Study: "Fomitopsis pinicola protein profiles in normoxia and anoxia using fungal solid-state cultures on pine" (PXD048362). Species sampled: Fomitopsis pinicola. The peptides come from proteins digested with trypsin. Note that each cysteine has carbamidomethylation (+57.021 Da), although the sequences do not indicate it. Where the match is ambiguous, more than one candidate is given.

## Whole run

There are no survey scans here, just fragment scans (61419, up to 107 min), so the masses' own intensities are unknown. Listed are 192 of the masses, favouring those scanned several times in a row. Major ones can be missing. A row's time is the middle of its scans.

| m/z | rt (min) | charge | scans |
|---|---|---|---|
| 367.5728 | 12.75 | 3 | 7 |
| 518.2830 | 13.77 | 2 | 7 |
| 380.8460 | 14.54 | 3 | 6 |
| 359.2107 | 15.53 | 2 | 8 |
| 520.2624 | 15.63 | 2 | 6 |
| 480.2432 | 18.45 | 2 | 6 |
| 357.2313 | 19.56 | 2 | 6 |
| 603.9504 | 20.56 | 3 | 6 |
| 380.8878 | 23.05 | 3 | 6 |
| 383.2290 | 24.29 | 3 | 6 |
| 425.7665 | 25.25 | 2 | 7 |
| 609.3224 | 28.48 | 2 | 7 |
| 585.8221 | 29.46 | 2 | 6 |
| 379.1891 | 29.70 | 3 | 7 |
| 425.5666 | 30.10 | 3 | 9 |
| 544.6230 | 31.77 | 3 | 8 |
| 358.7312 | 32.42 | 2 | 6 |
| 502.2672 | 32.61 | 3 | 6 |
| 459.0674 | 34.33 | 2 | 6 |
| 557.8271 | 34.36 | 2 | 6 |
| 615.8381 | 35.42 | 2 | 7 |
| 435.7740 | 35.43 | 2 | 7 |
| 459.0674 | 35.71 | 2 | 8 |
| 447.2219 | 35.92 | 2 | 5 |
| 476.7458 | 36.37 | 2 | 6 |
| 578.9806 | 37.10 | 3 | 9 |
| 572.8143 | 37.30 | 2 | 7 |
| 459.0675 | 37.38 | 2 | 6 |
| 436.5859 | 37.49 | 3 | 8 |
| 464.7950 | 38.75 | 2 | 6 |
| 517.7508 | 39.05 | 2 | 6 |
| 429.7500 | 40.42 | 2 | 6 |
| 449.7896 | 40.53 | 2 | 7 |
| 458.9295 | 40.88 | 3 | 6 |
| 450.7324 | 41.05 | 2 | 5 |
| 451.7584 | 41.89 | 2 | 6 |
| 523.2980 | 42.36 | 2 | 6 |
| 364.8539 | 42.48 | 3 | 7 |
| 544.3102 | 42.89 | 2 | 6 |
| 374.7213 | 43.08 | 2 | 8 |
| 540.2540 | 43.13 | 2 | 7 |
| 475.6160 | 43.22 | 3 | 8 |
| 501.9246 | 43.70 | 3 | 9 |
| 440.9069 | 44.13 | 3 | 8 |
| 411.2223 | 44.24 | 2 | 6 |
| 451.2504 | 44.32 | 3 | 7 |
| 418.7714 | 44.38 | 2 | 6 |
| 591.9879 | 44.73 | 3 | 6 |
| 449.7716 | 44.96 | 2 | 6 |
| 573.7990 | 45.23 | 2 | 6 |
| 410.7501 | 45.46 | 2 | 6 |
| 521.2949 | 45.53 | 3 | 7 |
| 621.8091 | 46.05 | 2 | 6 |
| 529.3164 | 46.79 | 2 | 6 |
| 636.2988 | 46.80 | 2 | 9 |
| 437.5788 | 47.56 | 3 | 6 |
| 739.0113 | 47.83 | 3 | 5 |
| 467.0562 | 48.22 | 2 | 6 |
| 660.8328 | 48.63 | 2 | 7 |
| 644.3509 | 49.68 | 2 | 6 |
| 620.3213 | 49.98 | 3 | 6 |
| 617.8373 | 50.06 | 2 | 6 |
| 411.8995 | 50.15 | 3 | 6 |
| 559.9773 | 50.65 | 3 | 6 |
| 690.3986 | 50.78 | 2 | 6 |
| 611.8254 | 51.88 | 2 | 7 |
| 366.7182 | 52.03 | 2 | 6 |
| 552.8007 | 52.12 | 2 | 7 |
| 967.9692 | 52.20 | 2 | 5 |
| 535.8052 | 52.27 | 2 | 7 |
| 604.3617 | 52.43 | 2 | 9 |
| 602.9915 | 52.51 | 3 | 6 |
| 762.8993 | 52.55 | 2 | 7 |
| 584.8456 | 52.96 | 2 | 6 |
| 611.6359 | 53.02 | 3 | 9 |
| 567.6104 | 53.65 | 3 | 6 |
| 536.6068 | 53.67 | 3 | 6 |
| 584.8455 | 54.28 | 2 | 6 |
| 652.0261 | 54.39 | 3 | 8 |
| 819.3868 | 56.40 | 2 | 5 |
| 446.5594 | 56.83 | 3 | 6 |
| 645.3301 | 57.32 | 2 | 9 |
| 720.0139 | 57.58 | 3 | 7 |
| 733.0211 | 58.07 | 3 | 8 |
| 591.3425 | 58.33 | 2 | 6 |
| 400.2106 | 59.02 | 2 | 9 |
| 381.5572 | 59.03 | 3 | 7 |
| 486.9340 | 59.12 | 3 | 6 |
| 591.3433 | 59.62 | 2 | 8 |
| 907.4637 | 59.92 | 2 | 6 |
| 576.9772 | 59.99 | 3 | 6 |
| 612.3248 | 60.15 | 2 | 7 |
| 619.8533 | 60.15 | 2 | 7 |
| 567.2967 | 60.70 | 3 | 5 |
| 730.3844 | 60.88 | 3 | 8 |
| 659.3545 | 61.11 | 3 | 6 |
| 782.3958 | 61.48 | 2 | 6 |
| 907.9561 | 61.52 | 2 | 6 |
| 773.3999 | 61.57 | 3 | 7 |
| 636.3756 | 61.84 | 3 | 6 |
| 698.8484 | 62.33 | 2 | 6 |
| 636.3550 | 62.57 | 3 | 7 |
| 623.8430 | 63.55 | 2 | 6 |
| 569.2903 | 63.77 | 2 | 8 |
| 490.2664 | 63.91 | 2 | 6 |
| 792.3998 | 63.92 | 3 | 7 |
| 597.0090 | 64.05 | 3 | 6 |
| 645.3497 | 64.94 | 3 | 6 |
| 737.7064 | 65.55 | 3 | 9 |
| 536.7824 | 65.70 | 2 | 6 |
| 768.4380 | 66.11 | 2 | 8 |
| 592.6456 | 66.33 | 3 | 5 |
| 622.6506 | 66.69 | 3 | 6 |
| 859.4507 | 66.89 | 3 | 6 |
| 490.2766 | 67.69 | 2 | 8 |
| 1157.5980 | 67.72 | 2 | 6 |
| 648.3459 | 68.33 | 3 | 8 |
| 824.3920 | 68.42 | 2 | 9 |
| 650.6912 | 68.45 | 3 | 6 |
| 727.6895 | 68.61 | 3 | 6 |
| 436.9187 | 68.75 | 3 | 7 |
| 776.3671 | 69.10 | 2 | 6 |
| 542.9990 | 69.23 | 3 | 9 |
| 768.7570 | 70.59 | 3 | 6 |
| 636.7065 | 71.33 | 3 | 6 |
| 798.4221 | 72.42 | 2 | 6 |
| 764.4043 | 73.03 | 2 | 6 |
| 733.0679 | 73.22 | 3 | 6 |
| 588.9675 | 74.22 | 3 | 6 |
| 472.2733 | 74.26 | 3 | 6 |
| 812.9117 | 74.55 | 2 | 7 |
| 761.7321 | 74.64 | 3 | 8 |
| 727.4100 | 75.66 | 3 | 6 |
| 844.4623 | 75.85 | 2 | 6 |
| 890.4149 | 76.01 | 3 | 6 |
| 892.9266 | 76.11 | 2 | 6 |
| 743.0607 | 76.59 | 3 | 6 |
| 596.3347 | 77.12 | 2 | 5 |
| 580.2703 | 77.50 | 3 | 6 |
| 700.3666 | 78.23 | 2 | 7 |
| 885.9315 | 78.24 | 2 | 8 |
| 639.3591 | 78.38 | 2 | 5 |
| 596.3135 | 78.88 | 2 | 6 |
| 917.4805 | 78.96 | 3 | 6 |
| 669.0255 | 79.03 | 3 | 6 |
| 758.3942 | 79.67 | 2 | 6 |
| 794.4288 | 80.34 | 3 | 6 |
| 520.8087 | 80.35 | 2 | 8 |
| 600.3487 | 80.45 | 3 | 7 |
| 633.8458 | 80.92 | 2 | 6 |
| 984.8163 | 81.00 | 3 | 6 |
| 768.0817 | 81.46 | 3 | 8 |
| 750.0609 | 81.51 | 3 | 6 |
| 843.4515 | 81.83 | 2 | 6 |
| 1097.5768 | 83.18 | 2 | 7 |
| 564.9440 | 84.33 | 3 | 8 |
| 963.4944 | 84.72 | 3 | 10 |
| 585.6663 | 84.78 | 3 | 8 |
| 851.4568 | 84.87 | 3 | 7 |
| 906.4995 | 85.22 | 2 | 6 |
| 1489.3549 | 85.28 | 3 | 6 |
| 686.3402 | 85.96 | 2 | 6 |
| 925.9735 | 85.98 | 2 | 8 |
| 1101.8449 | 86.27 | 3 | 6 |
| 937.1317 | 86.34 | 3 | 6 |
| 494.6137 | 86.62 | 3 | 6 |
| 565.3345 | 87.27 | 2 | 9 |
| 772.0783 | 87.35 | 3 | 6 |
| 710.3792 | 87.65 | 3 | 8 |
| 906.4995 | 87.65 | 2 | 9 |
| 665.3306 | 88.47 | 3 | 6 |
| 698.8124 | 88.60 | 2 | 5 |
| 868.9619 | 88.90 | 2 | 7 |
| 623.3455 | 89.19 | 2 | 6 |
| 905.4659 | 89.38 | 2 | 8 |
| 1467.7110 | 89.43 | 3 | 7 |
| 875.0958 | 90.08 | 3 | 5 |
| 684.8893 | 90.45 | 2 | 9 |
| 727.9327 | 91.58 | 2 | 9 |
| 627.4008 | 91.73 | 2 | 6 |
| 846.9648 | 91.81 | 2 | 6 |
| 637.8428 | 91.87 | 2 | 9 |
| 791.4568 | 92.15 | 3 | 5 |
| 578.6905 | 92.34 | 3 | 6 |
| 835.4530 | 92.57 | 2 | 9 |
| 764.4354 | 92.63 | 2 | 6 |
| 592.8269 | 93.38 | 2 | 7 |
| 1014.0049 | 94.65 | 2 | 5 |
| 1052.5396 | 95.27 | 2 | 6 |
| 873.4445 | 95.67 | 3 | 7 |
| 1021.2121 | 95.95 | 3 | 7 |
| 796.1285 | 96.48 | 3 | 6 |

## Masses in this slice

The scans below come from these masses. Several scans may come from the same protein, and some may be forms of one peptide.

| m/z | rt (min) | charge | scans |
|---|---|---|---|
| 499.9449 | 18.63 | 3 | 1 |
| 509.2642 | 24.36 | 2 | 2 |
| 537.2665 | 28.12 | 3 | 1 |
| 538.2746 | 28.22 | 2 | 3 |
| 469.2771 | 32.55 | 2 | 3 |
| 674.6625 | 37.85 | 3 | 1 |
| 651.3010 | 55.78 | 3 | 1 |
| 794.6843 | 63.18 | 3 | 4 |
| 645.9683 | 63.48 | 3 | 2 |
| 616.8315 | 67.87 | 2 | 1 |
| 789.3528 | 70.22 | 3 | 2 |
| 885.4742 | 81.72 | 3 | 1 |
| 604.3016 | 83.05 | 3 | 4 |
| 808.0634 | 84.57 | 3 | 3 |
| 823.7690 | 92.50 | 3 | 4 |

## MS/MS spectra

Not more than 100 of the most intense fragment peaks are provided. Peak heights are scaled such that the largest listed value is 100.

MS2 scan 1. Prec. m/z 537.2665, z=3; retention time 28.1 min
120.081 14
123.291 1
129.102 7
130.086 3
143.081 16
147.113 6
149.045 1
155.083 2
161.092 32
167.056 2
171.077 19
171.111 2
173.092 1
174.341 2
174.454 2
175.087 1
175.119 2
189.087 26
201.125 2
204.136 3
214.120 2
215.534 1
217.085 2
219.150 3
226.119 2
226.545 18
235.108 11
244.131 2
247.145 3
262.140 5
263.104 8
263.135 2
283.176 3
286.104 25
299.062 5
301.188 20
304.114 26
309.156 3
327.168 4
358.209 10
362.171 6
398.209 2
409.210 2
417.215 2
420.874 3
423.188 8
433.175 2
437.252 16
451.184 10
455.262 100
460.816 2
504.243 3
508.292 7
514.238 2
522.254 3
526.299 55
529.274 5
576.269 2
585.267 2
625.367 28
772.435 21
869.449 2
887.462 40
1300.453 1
Labelled peaks: y1 +K at 147.113, y2 +G at 204.136, y3 +P at 301.188, y4 +G at 358.209, y5 +P at 455.262, y6 +A at 526.299, y7 +V at 625.367, y8 +F at 772.435, y9 +D at 887.462, b6 2+ at 362.171, y1-H2O at 129.102, y1-NH3 at 130.086, y3-H2O at 283.176, y9-H2O at 869.449, y11-H2O 2+ at 529.274, internal-PG at 155.083, internal-ST-CO at 161.092, internal-ST-H2O at 171.077, internal-VA at 171.111, internal-ST at 189.087, internal-FV-CO at 219.150, internal-APG at 226.119, internal-DF-CO at 235.108, internal-FV at 247.145, internal-DF at 263.104, internal-STD-H2O at 286.104, internal-STD at 304.114, internal-PGPG at 309.156, internal-STDF at 451.184, immonium F at 120.081
Peptide candidates:
- DQYKSTDFVAPGPGK, near certain

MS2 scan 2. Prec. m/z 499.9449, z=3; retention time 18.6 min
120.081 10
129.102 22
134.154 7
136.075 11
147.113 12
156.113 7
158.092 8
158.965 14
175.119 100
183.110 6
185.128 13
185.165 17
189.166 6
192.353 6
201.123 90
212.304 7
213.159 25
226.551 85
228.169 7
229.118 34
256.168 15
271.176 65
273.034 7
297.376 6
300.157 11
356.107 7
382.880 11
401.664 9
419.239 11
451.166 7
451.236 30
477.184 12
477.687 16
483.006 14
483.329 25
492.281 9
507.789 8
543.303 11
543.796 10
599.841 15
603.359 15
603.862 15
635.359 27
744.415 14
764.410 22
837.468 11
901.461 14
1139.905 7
Labelled peaks: y1 +R at 175.119, y6 at 764.410, y7 +H at 901.461, y7 2+ at 451.236, y9 2+ +AI at 543.303, y10 2+ +L at 599.841, y11 2+ +A at 635.359, b2 +DL at 229.118, b3 +A at 300.157, y1-NH3 at 158.092, y7-CH4SO at 837.468, y7-CH4SO 2+ at 419.239, y11-CH4SO 2+ at 603.359, a2 at 201.123, internal-LA at 185.128, internal-ALA at 256.168, y11-CH4SO 2+ isotope at 603.862
Peptide candidates:
- DLALAIHGKEM[Oxidation]KR, near certain

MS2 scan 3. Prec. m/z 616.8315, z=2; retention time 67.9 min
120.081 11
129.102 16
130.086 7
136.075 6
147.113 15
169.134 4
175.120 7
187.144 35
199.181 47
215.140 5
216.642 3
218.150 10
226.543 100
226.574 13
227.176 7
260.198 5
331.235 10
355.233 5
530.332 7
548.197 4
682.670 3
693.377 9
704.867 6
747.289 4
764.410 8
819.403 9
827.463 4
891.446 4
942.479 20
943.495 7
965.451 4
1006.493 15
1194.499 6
Labelled peaks: y1 +K at 147.113, y2 +I at 260.198, y3 +A at 331.235, y5 +AQ at 530.332, y9 at 1006.493, b2 +LI at 227.176, y1-H2O at 129.102, y1-NH3 at 130.086, y8-CH4SO at 827.463, a2 at 199.181
Peptide candidates:
- LIDDM[Oxidation]VAQAIK, near certain

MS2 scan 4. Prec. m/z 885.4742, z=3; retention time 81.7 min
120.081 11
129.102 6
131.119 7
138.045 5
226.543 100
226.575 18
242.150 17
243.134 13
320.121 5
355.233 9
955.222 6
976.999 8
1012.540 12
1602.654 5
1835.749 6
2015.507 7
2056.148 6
Labelled peaks: y18 2+ at 976.999, b2 +LQ at 242.150, b3 +L at 355.233, y1-H2O at 129.102, immonium F at 120.081
Peptide candidates:
- LQLVFTPSDGSKPSILDVYDFKGK, toss-up

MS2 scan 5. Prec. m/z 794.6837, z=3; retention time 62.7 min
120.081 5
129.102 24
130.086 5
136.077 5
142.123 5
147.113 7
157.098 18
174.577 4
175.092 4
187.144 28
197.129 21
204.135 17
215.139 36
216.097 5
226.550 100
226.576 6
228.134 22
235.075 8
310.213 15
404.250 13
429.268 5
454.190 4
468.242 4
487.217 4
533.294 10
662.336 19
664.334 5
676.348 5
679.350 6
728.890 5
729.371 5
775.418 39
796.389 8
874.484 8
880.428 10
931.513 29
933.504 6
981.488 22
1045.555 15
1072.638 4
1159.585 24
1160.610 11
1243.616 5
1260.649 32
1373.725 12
Labelled peaks: y1 +K at 147.113, y4 +SSF at 468.242, y6 +AH at 676.348, y8 +GF at 880.428, y9 +T at 981.488, b2 +GV at 157.098, b3 +A at 228.134, y1-NH3 at 130.086, a2 at 129.102, immonium F at 120.081, immonium Y at 136.077
Peptide candidates:
- GVAMSM[Oxidation]YNTDDSITGFAHSSFK, toss-up
- GVAM[Oxidation]SMYNTDDSITGFAHSSFK, long shot
Likely also present: ITLTNNGVIEESLGK [z=2] - y2 at 204.135, b2 at 215.139, y4 at 404.250, y5 at 533.294, y6 at 662.336, y7 at 775.418, y9 at 931.513, y10 at 1045.555, y12 at 1260.649, y13 at 1373.725

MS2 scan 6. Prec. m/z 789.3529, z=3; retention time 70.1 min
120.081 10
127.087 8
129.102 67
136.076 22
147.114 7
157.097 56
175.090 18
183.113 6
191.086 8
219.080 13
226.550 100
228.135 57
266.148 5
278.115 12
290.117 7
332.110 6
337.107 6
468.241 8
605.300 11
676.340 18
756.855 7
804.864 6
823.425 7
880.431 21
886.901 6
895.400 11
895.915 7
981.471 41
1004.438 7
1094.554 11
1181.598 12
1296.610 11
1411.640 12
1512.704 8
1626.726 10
Labelled peaks: y1 +K at 147.114, y4 +SSF at 468.241, y5 +H at 605.300, y6 +A at 676.340, y7 +F at 823.425, y8 +G at 880.431, y9 +T at 981.471, y10 +I at 1094.554, y11 +S at 1181.598, y12 +D at 1296.610, y13 +D at 1411.640, y14 +T at 1512.704, y14 2+ at 756.855, y15 +N at 1626.726, y16 2+ +Y at 895.400, y18 2+ +SM at 1004.438, b2 +GV at 157.097, b3 +A at 228.135, y15-H2O 2+ at 804.864, y16-NH3 2+ at 886.901, a2 at 129.102, internal-MS-CO at 191.086, internal-MS at 219.080, internal-YN at 278.115, internal-AMS at 290.117, internal-TDD at 332.110, immonium F at 120.081, immonium Y at 136.076
Peptide candidates:
- GVAMSMYNTDDSITGFAHSSFK, near certain

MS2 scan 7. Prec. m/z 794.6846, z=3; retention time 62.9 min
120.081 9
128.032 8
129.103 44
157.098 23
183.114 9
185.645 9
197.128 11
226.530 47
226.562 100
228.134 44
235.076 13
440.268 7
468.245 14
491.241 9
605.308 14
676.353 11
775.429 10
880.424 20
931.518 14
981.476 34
Compared with scan 6, this peptide measures about 16.00 Da heavier. Recurring here: that scan's b2, b3, y4, y5, y6, y8 and y9.
Labelled peaks: y4 at 468.245, y5 +H at 605.308, y6 +A at 676.353, y8 +GF at 880.424, y9 +T at 981.476, y9 2+ at 491.241, b2 +GV at 157.098, b3 +A at 228.134, a2 at 129.103, internal-SM[Oxidation] at 235.076, immonium F at 120.081
Peptide candidates:
- GVAMSM[Oxidation]YNTDDSITGFAHSSFK, likely
- GVAM[Oxidation]SMYNTDDSITGFAHSSFK, long shot

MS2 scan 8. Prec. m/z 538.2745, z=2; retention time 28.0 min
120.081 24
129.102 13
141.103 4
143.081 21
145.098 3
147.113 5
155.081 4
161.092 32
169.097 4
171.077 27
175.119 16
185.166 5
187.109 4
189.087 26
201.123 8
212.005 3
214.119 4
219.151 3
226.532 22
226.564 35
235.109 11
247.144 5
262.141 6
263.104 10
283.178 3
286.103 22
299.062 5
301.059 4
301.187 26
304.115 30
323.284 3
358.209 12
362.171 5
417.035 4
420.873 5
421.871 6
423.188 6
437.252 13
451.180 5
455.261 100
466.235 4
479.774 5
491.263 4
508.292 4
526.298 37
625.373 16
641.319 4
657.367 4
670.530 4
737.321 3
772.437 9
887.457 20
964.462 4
Relative to scan 1, this peptide measures about 534.24 Da lighter. The peaks in common include scan 1's y1, y3, y4, y5, y6, y7, y8 and y9.
Labelled peaks: y1 +K at 147.113, y3 +PG at 301.187, y4 +G at 358.209, y5 +P at 455.261, y6 +A at 526.298, y7 +V at 625.373, y8 +F at 772.437, y9 +D at 887.457, b2 +ST at 189.087, b3 +D at 304.115, b4 +F at 451.180, y1-H2O at 129.102, y2-NH3 at 187.109, y3-H2O at 283.178, b2-H2O at 171.077, b3-H2O at 286.103, a2 at 161.092, a4 at 423.188, internal-AP-CO at 141.103, internal-PG at 155.081, internal-AP at 169.097, internal-FV-CO at 219.151, internal-DF-CO at 235.109, internal-FV at 247.144, internal-DF at 263.104, internal-DFV at 362.171, immonium F at 120.081
Peptide candidates:
- STDFVAPGPGK, near certain

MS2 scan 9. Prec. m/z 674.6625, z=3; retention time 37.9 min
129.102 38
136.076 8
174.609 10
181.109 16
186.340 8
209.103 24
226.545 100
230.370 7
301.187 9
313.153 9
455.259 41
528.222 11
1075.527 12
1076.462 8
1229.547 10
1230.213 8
Labelled peaks: y3 +PGK at 301.187, y5 +PG at 455.259, y11 at 1075.527, b2 +HA at 209.103, b5 +FGD at 528.222, y1-H2O at 129.102, a2 at 181.109, immonium Y at 136.076
Peptide candidates:
- HAFGDQYKSTDFVAPGPGK, very likely

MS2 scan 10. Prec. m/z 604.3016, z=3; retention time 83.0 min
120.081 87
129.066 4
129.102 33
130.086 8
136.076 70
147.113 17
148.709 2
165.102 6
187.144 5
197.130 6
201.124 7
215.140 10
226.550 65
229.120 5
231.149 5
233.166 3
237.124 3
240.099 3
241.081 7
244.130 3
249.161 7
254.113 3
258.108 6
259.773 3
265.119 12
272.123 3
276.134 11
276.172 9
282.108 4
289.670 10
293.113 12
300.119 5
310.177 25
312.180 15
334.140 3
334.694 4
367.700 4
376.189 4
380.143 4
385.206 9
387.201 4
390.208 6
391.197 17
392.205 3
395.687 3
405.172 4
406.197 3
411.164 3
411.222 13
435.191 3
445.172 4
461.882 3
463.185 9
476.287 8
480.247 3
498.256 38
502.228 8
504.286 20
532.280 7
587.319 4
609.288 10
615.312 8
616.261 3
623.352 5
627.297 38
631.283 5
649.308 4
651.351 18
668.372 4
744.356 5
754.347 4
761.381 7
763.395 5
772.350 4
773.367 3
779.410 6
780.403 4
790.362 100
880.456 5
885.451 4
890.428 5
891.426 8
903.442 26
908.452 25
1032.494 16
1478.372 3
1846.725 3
Labelled peaks: y1 +K at 147.113, y2 +Y at 310.177, y3 +T at 411.222, y4 +S at 498.256, y5 +E at 627.297, y6 +Y at 790.362, y6 2+ at 395.687, y7 +I at 903.442, y8 +E at 1032.494, b2 +FK at 276.172, b3 +D at 391.197, b4 +I at 504.286, b5 +F at 651.351, b6 +Q at 779.410, b6 2+ at 390.208, b7 +E at 908.452, y1-H2O at 129.102, y1-NH3 at 130.086, y4-H2O at 480.247, y5-H2O at 609.288, y6-H2O at 772.350, y7-H2O at 885.451, b4-NH3 2+ at 244.130, b7-H2O at 890.428, b7-NH3 at 891.426, a4 at 476.287, a5 at 623.352, a7 at 880.456, internal-DI-CO at 201.124, internal-DI at 229.120, internal-TY-CO at 237.124, internal-QE-H2O at 240.099, internal-QE at 258.108, internal-TY at 265.119, internal-FQ at 276.134, internal-YE at 293.113, internal-DIF at 376.189, internal-YES at 380.143, internal-EIY at 406.197, immonium F at 120.081, immonium Y at 136.076
Peptide candidates:
- FKDIFQEIYESTYK, near certain

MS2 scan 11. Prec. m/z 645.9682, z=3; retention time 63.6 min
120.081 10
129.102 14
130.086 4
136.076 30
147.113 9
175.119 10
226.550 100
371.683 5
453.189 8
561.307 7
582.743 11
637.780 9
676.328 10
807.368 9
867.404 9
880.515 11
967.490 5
Labelled peaks: y1 +K at 147.113, y5 at 561.307, y6 +D at 676.328, y7 +M at 807.368, b3 +EHW at 453.189, b7 at 867.404, y1-H2O at 129.102, y1-NH3 at 130.086, immonium Y at 136.076
Peptide candidates:
- EHWVVTDVYMDSVNNK, very likely

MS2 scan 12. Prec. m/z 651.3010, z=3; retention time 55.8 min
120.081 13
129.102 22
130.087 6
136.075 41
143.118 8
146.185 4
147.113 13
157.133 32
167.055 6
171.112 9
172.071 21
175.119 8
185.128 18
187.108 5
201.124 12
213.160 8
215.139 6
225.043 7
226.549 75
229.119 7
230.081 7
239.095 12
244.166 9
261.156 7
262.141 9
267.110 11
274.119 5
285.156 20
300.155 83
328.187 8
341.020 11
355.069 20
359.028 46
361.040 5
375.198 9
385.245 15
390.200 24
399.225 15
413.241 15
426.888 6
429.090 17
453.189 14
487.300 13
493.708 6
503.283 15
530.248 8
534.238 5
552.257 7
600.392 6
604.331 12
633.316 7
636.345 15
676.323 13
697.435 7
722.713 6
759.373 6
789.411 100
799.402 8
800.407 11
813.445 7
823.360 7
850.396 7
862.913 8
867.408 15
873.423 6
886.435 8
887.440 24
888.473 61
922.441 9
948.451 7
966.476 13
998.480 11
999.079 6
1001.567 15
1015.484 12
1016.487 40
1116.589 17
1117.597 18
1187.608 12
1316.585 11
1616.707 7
Against scan 11, the neutral mass is about 16.00 Da heavier. Shared peaks include scan 11's b3, b7, y1 and y6. Moved by the same mass: scan 11's y7 to 823.360.
Labelled peaks: y1 +K at 147.113, y2 +N at 261.156, y3 +N at 375.198, y6 +DSV at 676.323, y7 +M[Oxidation] at 823.360, y8 2+ +Y at 493.708, b2 +EH at 267.110, b3 +W at 453.189, b4 +V at 552.257, b7 +VTD at 867.408, b8 +V at 966.476, y1-H2O at 129.102, y1-NH3 at 130.087, b4-H2O at 534.238, b5-H2O at 633.316, b8-H2O at 948.451, immonium Y at 136.075
Peptide candidates:
- EHWVVTDVYM[Oxidation]DSVNNK, very likely
Likely also present: LADLVGQTIGADK [z=2] - b2 at 185.128, y2 at 262.141, b3 at 300.155, y4 at 390.200, b4 at 413.241, y5 at 503.283, y6 at 604.331, y8 at 789.411, y10 at 1001.567, y11 at 1116.589

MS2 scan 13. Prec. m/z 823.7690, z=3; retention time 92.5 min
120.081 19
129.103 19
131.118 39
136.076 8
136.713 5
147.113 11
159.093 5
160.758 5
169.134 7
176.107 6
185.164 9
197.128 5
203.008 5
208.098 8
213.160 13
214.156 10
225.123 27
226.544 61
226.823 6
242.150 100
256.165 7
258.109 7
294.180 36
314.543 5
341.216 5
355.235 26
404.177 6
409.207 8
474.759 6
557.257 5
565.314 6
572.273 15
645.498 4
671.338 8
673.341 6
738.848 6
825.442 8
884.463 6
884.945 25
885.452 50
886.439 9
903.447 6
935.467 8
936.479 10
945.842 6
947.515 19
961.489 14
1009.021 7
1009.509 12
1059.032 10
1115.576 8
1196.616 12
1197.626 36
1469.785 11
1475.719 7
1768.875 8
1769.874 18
Labelled peaks: y1 +K at 147.113, y2 +F at 294.180, y3 +D at 409.207, y4 +Y at 572.273, y5 +V at 671.338, y10 at 1196.616, b2 +LQ at 242.150, b3 +L at 355.235, y1-H2O at 129.103, b2-NH3 at 225.123, a2 at 214.156, internal-QLV at 341.216, immonium F at 120.081, immonium Y at 136.076
Peptide candidates:
- LQLVFTPSDGSKPSILDVYDFK, very likely

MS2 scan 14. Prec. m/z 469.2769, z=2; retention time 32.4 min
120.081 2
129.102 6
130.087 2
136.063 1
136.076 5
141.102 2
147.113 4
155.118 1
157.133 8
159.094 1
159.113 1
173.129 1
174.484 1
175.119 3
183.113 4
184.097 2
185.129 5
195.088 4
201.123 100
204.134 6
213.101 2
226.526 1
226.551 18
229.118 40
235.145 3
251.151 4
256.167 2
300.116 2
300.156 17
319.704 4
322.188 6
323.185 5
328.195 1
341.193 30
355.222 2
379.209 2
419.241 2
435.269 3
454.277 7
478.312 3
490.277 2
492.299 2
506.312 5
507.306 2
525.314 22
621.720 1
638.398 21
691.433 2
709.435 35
Relative to scan 2, the neutral mass is about 560.27 Da lighter. The peaks in common include that scan's b2 and b3. Shifted by that mass, divided by the ion's charge: that scan's y6 to 204.134 (y2 here), y7 to 341.193 (y3 here), y10 2+ to 319.704 (y6 2+ here), y11 2+ to 355.222 (y7 2+ here).
Labelled peaks: y1 +K at 147.113, y2 +G at 204.134, y3 +H at 341.193, y4 +I at 454.277, y5 +A at 525.314, y6 +L at 638.398, y6 2+ at 319.704, y7 +A at 709.435, y7 2+ at 355.222, b2 +DL at 229.118, b3 +A at 300.156, y1-H2O at 129.102, y1-NH3 at 130.087, y3-H2O at 323.185, a2 at 201.123, internal-LA-CO at 157.133, internal-LA at 185.129, internal-HG at 195.088, internal-IH at 251.151, internal-ALA at 256.167, internal-AIH at 322.188, internal-AIHG at 379.209, internal-LAIH at 435.269
Peptide candidates:
- DLALAIHGK, near certain

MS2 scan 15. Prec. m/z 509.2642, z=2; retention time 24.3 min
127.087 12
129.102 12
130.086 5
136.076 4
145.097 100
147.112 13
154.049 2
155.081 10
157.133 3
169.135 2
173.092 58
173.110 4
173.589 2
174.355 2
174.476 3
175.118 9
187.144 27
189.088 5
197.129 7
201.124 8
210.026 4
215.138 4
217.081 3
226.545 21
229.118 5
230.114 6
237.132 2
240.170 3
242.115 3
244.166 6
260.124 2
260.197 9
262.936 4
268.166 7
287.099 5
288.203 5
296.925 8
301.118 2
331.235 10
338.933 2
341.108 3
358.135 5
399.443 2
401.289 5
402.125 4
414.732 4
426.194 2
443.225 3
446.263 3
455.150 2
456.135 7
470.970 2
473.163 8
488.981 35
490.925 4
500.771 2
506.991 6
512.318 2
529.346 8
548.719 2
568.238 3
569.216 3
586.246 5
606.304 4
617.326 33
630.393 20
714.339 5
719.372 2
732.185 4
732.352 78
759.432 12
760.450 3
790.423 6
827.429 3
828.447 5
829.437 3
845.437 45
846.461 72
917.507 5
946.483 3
Labelled peaks: y1 +K at 147.112, y2 +L at 260.197, y3 +A at 331.235, y4 +D at 446.263, y6 +GN at 617.326, y7 +D at 732.352, y8 +L at 845.437, y9 +T at 946.483, b2 +AT at 173.092, y1-H2O at 129.102, y1-NH3 at 130.086, y7-H2O at 714.339, y8-H2O at 827.429, b2-H2O at 155.081, b3-H2O at 268.166, a2 at 145.097, internal-TL-CO at 187.144, internal-TL-H2O at 197.129, internal-LD-CO at 201.124, internal-TL at 215.138, internal-LD at 229.118, internal-DGN at 287.099, internal-GNDA at 358.135, internal-DGND at 402.125
Peptide candidates:
- ATLDGNDALK, near certain
Likely also present: TASETQLIR [z=2] - y1 at 175.118, b3 at 260.124, y2 at 288.203, y3 at 401.289, y4 at 529.346, y5 at 630.393, y6 at 759.432, y8 at 917.507

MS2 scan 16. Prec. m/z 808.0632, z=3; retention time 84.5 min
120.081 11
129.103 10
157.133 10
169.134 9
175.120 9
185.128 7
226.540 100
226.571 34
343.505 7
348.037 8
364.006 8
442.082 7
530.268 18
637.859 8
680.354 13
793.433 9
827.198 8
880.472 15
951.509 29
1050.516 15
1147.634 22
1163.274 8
Labelled peaks: y1 +R at 175.120, y5 at 680.354, y6 +I at 793.433, y7 +S at 880.472, y8 +A at 951.509, y10 +PV at 1147.634, immonium F at 120.081
Peptide candidates:
- EWQKGNETSTNPVASIFAWTR, very likely

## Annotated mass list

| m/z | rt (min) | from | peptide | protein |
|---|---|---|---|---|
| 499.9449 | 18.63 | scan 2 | DLALAIHGKEM[Oxidation]KR | Isocitrate dehydrogenase [NADP] (S8EIW0) |
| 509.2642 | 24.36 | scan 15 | ATLDGNDALK | Isocitrate dehydrogenase [NADP] (S8EIW0) |
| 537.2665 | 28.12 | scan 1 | DQYKSTDFVAPGPGK | Isocitrate dehydrogenase [NADP] (S8EIW0) |
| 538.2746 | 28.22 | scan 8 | STDFVAPGPGK | Isocitrate dehydrogenase [NADP] (S8EIW0) |
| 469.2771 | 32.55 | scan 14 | DLALAIHGK | Isocitrate dehydrogenase [NADP] (S8EIW0) |
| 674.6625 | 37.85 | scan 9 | HAFGDQYKSTDFVAPGPGK | Isocitrate dehydrogenase [NADP] (S8EIW0) |
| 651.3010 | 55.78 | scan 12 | EHWVVTDVYM[Oxidation]DSVNNK | Isocitrate dehydrogenase [NADP] (S8EIW0) |
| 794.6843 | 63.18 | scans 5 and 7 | GVAMSM[Oxidation]YNTDDSITGFAHSSFK (site uncertain) | Isocitrate dehydrogenase [NADP] (S8EIW0) |
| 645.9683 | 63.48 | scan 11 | EHWVVTDVYMDSVNNK | Isocitrate dehydrogenase [NADP] (S8EIW0) |
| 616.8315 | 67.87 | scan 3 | LIDDM[Oxidation]VAQAIK | Isocitrate dehydrogenase [NADP] (S8EIW0) |
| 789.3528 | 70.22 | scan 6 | GVAMSMYNTDDSITGFAHSSFK | Isocitrate dehydrogenase [NADP] (S8EIW0) |
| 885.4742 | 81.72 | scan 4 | LQLVFTPSDGSKPSILDVYDFKGK (uncertain) | Isocitrate dehydrogenase [NADP] (S8EIW0), if the peptide is right |
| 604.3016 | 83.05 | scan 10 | FKDIFQEIYESTYK | Isocitrate dehydrogenase [NADP] (S8EIW0) |
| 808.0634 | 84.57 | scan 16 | EWQKGNETSTNPVASIFAWTR | Isocitrate dehydrogenase [NADP] (S8EIW0) |
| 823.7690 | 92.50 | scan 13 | LQLVFTPSDGSKPSILDVYDFK | Isocitrate dehydrogenase [NADP] (S8EIW0) |

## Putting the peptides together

- Scans 1, 2, 3, 5, 6, 7, 8, 9, 10, 11, 12, 13, 14, 15 and 16: 12 peptides of Isocitrate dehydrogenase [NADP] (FOMPIDRAFT_1022528, S8EIW0, Fomitopsis schrenkii). These scans cover residues 116-156, 159-180, 205-218, 232-242, 300-320, 326-335 and 358-386 of its 397 residues. Scan 4 may belong here too.